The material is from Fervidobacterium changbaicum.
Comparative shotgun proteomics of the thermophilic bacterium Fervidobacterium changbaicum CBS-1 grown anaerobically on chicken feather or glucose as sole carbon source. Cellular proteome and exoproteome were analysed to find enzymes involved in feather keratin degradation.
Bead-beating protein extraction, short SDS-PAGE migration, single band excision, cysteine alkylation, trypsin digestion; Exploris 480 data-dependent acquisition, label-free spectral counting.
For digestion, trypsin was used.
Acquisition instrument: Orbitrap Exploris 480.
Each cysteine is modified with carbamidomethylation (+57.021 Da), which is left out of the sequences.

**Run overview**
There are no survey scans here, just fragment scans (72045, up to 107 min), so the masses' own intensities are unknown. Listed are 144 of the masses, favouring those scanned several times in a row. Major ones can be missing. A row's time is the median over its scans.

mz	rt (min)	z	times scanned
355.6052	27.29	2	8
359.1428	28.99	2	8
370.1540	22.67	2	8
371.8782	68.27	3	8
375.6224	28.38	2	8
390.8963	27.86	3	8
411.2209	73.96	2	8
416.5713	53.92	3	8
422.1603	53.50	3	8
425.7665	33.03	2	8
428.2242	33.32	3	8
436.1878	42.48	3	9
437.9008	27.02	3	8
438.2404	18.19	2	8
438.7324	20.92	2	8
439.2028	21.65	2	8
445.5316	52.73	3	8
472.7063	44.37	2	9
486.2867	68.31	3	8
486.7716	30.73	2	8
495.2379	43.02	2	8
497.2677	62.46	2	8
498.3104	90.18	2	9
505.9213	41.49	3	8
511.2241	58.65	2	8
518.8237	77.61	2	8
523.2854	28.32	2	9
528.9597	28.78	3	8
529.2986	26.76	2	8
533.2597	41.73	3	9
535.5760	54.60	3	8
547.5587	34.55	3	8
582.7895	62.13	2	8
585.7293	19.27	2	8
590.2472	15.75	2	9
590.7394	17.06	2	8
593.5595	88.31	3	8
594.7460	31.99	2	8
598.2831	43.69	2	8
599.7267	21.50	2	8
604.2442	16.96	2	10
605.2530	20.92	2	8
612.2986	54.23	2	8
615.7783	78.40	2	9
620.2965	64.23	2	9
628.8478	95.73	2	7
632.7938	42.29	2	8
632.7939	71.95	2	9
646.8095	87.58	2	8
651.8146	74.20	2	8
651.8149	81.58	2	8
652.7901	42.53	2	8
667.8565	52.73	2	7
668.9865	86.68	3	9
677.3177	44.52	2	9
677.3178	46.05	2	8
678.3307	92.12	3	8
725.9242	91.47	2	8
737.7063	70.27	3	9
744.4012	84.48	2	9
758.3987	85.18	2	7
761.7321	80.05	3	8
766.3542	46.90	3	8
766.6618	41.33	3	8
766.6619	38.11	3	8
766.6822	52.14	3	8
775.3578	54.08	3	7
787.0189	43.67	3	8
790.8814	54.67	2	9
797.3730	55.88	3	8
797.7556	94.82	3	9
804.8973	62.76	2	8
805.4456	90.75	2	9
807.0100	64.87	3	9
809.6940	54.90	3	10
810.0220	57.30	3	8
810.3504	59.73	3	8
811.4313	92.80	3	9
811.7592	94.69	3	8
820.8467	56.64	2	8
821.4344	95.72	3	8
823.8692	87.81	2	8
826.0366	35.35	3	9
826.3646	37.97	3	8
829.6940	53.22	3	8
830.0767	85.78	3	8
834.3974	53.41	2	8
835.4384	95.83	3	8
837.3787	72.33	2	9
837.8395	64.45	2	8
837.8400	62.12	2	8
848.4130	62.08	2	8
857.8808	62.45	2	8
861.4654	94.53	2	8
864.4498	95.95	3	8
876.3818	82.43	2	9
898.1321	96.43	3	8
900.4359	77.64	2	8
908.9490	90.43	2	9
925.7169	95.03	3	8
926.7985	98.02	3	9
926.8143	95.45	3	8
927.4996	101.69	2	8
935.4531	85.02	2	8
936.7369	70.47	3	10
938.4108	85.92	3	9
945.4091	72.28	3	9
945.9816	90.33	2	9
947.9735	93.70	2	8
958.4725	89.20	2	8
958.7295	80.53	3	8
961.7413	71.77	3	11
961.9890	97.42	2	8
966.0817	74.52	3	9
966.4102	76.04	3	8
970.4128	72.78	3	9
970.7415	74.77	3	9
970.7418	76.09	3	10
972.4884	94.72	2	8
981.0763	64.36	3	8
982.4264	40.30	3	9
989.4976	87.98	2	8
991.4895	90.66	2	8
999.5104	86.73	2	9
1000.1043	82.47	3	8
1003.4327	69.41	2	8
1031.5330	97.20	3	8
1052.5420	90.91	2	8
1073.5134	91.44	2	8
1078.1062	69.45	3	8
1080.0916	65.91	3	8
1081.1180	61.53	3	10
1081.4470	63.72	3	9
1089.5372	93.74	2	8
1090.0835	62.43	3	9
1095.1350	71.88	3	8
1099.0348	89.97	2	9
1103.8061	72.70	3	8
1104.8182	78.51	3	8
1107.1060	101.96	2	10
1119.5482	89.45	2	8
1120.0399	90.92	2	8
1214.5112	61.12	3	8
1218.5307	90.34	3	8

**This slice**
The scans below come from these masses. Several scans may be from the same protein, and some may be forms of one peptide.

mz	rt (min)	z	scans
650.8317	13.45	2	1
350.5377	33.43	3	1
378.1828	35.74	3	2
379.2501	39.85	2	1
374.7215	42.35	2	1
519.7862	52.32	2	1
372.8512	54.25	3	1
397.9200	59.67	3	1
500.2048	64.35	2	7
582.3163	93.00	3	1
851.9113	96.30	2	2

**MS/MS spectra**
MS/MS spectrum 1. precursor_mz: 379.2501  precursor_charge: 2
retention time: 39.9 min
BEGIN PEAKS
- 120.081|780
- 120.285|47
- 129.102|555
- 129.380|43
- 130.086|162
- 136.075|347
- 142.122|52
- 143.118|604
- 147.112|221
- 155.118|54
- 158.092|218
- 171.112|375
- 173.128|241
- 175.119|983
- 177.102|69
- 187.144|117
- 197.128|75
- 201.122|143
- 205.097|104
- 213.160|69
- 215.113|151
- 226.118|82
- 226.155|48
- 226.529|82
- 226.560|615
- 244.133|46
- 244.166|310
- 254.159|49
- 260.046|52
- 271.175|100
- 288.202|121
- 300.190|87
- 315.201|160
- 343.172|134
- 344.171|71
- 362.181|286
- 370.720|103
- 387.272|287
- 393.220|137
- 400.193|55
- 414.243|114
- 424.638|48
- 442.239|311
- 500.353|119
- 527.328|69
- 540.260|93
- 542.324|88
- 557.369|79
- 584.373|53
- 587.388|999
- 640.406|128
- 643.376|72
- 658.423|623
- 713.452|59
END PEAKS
Putative peptide: VASIVLR
Confidence in the match: confident, 99%
From: 6-phosphogluconate dehydrogenase, decarboxylating (CBS1_08815, A0AAE6CEY0)
Labelled peaks: a2 at 143.118; y1-NH3 at 158.092; b2 at 171.112; SI-CO internal at 173.128; y1 at 175.119; SI internal at 201.122; IV internal at 213.160; y2-NH3 at 271.175; y2 at 288.202; SIV internal at 300.190; y3 at 387.272; y4 at 500.353; y5 at 587.388; y6-H2O at 640.406; y6 at 658.423

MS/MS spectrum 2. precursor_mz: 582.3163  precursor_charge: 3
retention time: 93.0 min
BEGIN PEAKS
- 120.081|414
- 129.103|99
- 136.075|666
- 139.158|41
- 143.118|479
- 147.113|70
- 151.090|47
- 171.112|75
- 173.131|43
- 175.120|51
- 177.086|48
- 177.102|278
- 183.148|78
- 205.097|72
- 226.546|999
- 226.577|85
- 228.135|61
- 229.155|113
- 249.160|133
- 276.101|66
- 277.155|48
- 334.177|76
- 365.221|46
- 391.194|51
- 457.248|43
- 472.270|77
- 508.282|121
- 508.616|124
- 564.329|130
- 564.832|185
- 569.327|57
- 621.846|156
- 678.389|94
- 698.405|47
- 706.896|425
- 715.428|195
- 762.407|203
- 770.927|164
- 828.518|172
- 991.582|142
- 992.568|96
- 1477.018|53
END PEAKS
Putative peptide: GFQGIDALVESLSRPR
Confidence in the match: confident, 99%
From: 6-phosphogluconate dehydrogenase, decarboxylating (CBS1_08815, A0AAE6CEY0)
Labelled peaks: immonium F at 120.081; y1 at 175.120; a2 at 177.102; b2 at 205.097; y8++ at 472.270; y10++ at 564.329; y11++ at 621.846; y12++ at 678.389; y6-NH3 at 698.405; y13++ at 706.896; y6 at 715.428; y14-NH3++ at 762.407; y14++ at 770.927

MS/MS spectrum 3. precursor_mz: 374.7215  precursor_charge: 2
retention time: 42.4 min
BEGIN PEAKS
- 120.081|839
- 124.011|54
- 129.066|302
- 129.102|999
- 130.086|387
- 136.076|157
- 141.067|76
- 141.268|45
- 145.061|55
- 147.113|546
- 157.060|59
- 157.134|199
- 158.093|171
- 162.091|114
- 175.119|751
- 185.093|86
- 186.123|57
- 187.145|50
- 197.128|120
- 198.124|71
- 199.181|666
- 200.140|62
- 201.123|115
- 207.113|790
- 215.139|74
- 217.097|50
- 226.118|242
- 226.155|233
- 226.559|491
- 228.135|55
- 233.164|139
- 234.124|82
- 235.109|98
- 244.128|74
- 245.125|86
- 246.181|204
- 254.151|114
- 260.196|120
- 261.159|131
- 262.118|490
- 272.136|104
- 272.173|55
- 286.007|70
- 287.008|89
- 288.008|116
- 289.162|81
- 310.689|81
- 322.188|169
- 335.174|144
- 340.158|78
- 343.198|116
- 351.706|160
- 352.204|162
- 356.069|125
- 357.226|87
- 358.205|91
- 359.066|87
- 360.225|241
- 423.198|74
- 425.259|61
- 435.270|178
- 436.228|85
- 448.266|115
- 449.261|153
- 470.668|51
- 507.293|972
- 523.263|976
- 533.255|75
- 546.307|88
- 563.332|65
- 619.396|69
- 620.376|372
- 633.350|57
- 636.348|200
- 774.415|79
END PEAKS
Putative peptide: no peptide assigned

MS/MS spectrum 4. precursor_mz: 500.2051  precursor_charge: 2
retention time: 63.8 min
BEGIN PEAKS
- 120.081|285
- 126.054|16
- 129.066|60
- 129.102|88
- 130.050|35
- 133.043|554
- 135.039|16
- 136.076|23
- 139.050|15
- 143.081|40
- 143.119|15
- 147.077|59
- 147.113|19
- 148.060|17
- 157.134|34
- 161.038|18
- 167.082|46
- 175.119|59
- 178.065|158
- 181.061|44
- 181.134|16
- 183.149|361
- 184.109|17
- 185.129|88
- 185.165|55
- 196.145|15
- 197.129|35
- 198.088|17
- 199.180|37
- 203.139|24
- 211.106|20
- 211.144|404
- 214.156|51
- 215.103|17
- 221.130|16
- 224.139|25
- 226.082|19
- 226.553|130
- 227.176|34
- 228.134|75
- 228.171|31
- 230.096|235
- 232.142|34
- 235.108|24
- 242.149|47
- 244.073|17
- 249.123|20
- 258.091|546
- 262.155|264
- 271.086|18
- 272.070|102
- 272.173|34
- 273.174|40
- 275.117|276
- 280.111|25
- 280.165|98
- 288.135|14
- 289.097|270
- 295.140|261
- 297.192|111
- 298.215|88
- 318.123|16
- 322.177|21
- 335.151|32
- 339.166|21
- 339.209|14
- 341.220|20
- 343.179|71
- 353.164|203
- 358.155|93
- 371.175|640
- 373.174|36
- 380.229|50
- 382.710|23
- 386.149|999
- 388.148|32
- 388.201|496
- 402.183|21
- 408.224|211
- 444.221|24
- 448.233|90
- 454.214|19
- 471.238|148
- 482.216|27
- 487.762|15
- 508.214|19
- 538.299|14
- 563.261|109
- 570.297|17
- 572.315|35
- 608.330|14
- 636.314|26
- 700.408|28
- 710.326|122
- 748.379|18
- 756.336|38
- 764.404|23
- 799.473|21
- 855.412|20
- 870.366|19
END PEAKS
Putative peptide: no confident match

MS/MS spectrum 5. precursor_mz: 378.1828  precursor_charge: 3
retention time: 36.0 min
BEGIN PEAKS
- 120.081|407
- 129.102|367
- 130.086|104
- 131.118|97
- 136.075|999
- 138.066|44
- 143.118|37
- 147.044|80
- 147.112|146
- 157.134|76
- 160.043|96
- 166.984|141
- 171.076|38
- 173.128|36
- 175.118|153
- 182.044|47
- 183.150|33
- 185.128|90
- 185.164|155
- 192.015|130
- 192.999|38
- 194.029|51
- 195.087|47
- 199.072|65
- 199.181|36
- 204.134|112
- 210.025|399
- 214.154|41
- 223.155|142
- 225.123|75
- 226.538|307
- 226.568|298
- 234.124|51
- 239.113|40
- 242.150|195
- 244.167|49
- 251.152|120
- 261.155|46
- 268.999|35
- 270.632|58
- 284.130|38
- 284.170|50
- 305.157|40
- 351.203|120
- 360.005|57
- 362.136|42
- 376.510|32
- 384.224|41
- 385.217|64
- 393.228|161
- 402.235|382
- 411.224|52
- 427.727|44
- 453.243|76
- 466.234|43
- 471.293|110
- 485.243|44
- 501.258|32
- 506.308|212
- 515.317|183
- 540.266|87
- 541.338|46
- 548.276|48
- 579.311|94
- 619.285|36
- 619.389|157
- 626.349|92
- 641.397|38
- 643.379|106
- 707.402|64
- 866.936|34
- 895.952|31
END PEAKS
Putative peptide: YDM(ox)KLDFGK
Confidence in the match: confident, 99%
From: Outer membrane protein beta-barrel domain-containing protein (CBS1_02280, A0ABX5QQQ7)
Labelled peaks: immonium F at 120.081; y1-H2O at 129.102; y1-NH3 at 130.086; immonium Y at 136.075; y1 at 147.112; y2 at 204.134; y3 at 351.203; b3-CH4SO at 362.136; y7++ at 427.727; y8-CH4SO++ at 453.243; y4 at 466.234; y8++ at 485.243; y5 at 579.311; y6 at 707.402

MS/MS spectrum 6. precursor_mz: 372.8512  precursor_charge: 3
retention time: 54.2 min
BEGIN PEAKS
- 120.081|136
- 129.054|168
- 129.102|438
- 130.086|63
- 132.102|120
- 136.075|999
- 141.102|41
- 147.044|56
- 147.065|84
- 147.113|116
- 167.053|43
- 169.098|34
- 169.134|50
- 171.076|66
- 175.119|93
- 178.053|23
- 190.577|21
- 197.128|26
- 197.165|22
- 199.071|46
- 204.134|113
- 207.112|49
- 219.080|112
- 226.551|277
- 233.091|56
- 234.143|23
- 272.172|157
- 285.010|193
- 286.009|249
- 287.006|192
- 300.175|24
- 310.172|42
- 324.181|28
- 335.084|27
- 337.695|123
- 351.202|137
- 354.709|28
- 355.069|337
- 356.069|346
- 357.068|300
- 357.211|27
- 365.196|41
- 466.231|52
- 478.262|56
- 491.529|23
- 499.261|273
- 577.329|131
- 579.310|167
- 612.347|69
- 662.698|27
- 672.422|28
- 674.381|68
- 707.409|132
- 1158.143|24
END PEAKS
Compared with scan 5, this peptide measures about 15.99 Da lighter. Recurring here: that scan's y1, y2, y3, y4, y5 and y6.
Putative peptide: YDMKLDFGK
Confidence in the match: confident, 99%
From: Outer membrane protein beta-barrel domain-containing protein (CBS1_02280, A0ABX5QQQ7)
Labelled peaks: immonium F at 120.081; y1-H2O at 129.102; y1-NH3 at 130.086; immonium Y at 136.075; y1 at 147.113; y2 at 204.134; y3 at 351.202; KLD internal at 357.211; y4 at 466.231; y5 at 579.310; y6 at 707.409

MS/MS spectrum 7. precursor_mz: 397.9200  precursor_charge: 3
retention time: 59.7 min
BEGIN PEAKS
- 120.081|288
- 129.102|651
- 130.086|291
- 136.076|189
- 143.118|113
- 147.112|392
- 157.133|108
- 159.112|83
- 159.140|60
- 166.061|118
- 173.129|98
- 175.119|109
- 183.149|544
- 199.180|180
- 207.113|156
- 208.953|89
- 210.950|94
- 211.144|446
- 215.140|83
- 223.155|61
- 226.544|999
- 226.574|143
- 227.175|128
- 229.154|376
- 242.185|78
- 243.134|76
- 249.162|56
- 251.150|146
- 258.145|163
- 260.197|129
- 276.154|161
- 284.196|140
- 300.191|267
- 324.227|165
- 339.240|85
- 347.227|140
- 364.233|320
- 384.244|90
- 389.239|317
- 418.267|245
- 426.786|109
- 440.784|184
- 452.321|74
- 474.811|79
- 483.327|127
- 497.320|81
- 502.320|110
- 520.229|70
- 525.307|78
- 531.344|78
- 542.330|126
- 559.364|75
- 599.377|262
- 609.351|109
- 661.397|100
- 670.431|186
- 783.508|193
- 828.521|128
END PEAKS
Putative peptide: LIHPSLLASIK
Confidence in the match: confident, 99%
From: DUF4416 domain-containing protein (CBS1_05775, A0ABX5QS15)
Labelled peaks: y1-H2O at 129.102; y1-NH3 at 130.086; y1 at 147.112; a2 at 199.180; b2 at 227.175; y2-H2O at 242.185; y2 at 260.197; y3 at 347.227; b3 at 364.233; y4 at 418.267; y5 at 531.344; b6 at 661.397; y8 at 828.521

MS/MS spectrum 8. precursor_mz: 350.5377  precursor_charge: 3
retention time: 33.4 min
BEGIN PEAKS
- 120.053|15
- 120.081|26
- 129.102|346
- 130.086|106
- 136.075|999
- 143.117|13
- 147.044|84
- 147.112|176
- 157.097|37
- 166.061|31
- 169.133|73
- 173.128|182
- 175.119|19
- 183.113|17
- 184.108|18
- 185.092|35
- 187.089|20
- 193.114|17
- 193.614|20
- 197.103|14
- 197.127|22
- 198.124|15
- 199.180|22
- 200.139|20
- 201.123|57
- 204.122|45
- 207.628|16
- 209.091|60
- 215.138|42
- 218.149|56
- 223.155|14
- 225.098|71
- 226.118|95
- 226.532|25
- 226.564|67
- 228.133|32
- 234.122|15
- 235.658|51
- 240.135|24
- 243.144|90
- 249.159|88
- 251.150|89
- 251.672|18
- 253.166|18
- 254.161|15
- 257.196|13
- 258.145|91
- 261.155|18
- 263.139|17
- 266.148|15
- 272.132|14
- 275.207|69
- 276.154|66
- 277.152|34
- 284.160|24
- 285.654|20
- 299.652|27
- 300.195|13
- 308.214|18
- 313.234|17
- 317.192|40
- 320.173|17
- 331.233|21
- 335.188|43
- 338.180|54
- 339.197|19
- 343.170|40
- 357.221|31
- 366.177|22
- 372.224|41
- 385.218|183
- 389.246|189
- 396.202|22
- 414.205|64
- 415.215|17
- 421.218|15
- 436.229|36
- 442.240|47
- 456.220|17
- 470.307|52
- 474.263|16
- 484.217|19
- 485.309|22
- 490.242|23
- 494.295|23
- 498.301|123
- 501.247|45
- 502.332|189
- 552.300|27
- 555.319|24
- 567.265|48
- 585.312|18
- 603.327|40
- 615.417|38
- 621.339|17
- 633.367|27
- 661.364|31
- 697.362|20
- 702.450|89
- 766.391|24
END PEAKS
Putative peptide: IRDLYLEK
Confidence in the match: confident, 98%
From: DUF4416 domain-containing protein (CBS1_05775, A0ABX5QS15)
Labelled peaks: y1-H2O at 129.102; y1-NH3 at 130.086; immonium Y at 136.075; y1 at 147.112; b3-H2O++ at 184.108; b3++ at 193.114; b2-NH3 at 253.166; y2-H2O at 258.145; y2 at 276.154; a3 at 357.221; b3 at 385.218; a4 at 470.307; b4 at 498.301; y4 at 552.300; a5 at 633.367; b5 at 661.364

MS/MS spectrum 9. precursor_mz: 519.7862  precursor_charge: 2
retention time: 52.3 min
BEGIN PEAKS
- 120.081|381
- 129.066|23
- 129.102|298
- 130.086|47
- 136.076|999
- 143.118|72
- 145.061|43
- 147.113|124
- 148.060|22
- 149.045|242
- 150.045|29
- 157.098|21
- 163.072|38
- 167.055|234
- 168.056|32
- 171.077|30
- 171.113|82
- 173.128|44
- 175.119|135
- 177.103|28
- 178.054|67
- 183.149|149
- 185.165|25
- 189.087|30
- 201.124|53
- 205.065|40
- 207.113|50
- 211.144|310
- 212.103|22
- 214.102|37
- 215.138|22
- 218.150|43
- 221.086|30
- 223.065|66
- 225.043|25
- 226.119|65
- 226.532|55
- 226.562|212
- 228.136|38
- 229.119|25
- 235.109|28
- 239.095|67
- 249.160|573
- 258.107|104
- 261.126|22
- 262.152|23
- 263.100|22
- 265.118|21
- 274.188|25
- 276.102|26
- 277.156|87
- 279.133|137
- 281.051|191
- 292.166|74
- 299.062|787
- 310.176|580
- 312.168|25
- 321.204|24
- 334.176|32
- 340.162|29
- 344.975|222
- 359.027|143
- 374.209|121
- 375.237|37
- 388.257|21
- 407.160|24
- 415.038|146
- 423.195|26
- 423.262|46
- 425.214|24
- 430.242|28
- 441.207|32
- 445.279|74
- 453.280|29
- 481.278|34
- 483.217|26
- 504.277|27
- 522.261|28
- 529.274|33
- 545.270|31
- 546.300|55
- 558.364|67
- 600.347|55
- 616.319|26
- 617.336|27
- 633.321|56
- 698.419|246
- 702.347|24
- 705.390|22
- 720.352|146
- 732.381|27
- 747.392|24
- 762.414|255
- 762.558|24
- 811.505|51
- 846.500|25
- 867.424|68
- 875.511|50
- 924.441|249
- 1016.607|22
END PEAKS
Putative peptide: YLGM(ox)LGGIAK
Confidence in the match: confident, 99%
From: Outer membrane protein beta-barrel domain-containing protein (CBS1_02280, A0ABX5QQQ7)
Labelled peaks: y1-H2O at 129.102; y1-NH3 at 130.086; immonium Y at 136.076; y1 at 147.113; y2-NH3 at 201.124; y2 at 218.150; LGG internal at 228.136; a2 at 249.160; b2 at 277.156; b3 at 334.176; y4 at 388.257; y5 at 445.279; y6 at 558.364; y8-CH4SO at 698.419; y7 at 705.390; y8 at 762.414; y9-CH4SO at 811.505; y9 at 875.511

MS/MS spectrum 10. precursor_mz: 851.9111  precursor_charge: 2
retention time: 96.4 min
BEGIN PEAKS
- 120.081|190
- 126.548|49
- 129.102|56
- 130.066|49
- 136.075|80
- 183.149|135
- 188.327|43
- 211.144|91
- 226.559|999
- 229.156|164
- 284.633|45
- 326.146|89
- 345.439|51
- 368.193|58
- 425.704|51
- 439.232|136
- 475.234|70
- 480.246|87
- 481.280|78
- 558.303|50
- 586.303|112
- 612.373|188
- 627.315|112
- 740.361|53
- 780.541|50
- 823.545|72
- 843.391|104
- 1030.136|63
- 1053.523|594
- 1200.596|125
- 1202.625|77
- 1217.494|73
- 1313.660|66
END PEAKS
Putative peptide: GAGGM(ox)LFPITDFGFEK
Confidence in the match: fairly confident, 90%
From: Outer membrane protein beta-barrel domain-containing protein (CBS1_02280, A0ABX5QQQ7)
Labelled peaks: immonium F at 120.081; y1-H2O at 129.102; b5-CH4SO at 326.146; b6-CH4SO at 439.232; y4 at 480.246; b7-CH4SO at 586.303; y5 at 627.315; y7 at 843.391; y9 at 1053.523; y10 at 1200.596

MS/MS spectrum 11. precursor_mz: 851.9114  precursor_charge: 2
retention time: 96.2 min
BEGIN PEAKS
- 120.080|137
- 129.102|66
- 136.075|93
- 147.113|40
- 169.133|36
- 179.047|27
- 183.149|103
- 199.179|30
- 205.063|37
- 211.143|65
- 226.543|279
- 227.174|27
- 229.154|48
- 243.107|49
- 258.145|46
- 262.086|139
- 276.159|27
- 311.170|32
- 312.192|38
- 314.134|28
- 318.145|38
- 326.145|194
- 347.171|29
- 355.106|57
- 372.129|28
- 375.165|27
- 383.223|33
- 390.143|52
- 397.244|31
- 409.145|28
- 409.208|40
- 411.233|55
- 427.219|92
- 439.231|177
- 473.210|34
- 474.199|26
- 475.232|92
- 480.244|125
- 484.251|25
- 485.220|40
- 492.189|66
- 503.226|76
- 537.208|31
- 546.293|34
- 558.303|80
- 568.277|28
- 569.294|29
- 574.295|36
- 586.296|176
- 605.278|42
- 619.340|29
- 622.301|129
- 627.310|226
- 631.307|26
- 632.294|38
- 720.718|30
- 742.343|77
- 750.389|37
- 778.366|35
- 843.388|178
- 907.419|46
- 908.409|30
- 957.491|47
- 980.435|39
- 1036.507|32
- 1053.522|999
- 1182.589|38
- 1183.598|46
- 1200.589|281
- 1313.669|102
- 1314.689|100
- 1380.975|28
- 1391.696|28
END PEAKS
The same precursor as scan 10 and at about the same time. The peaks in common include scan 10's y4, y5, y7, y9 and y10.
Putative peptide: GAGGM(ox)LFPITDFGFEK
Confidence in the match: confident, 99%
From: Outer membrane protein beta-barrel domain-containing protein (CBS1_02280, A0ABX5QQQ7)
Labelled peaks: immonium F at 120.080; y1-H2O at 129.102; y1 at 147.113; PI-CO internal at 183.149; GM(ox) internal at 205.063; PI internal at 211.143; b4 at 243.107; y2-H2O at 258.145; GGM(ox) internal at 262.086; y2 at 276.159; PIT internal at 312.192; GM(ox)L internal at 318.145; b5-CH4SO at 326.145; b5-H2O at 372.129; GGM(ox)L internal at 375.165; b5 at 390.143; PITD internal at 427.219; b6-CH4SO at 439.231; a6 at 475.232; y4 at 480.244; b6-H2O at 485.220; b6 at 503.226; b7-CH4SO at 586.296; y5 at 627.310; PITDFG internal at 631.307; b7-H2O at 632.294; y6 at 742.343; y7 at 843.388; y9-NH3 at 1036.507; y9 at 1053.522; y10-H2O at 1182.589; y10-H2O 13C at 1183.598; y10 at 1200.589; y11 at 1313.669

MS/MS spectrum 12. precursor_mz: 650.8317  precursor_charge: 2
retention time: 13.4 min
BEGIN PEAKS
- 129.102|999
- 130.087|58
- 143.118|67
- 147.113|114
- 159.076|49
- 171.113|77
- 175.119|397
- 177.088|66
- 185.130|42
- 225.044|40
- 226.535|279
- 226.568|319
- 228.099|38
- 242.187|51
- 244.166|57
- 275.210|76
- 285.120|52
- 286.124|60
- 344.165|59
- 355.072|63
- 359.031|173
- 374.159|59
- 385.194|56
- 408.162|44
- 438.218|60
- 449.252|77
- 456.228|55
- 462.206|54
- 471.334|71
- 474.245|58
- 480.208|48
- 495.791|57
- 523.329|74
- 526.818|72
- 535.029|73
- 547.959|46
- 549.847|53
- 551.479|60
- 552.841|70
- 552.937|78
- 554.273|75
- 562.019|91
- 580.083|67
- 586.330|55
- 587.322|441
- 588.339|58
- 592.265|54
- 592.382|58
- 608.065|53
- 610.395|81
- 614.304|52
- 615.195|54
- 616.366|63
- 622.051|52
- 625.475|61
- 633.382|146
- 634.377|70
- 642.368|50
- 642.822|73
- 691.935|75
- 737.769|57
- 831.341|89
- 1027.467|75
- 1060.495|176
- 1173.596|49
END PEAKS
Putative peptide: no peptide assigned

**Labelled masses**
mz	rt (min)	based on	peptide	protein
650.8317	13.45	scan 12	unknown	-
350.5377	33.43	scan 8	IRDLYLEK	DUF4416 domain-containing protein (A0ABX5QS15)
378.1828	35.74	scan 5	YDM(ox)KLDFGK	Outer membrane protein beta-barrel domain-containing protein (A0ABX5QQQ7)
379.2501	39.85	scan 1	VASIVLR	6-phosphogluconate dehydrogenase, decarboxylating (A0AAE6CEY0)
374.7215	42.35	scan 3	unknown	-
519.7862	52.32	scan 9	YLGM(ox)LGGIAK	Outer membrane protein beta-barrel domain-containing protein (A0ABX5QQQ7)
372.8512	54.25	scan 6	YDMKLDFGK	Outer membrane protein beta-barrel domain-containing protein (A0ABX5QQQ7)
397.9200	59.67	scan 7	LIHPSLLASIK	DUF4416 domain-containing protein (A0ABX5QS15)
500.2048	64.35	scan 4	unknown	-
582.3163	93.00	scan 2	GFQGIDALVESLSRPR	6-phosphogluconate dehydrogenase, decarboxylating (A0AAE6CEY0)
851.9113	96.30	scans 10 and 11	GAGGM(ox)LFPITDFGFEK	Outer membrane protein beta-barrel domain-containing protein (A0ABX5QQQ7)

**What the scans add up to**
- Scans 1 and 2: 2 peptides of 6-phosphogluconate dehydrogenase, decarboxylating (CBS1_08815, A0AAE6CEY0). These scans cover residues 41-56 and 221-227 of its 460 residues.
- Scans 5, 6, 9, 10 and 11: 3 peptides of Outer membrane protein beta-barrel domain-containing protein (CBS1_02280, A0ABX5QQQ7). These scans cover residues 68-86 and 91-106 of its 150 residues.
- Scans 7 and 8: 2 peptides of DUF4416 domain-containing protein (CBS1_05775, A0ABX5QS15). These scans cover residues 73-83 and 166-173 of its 198 residues.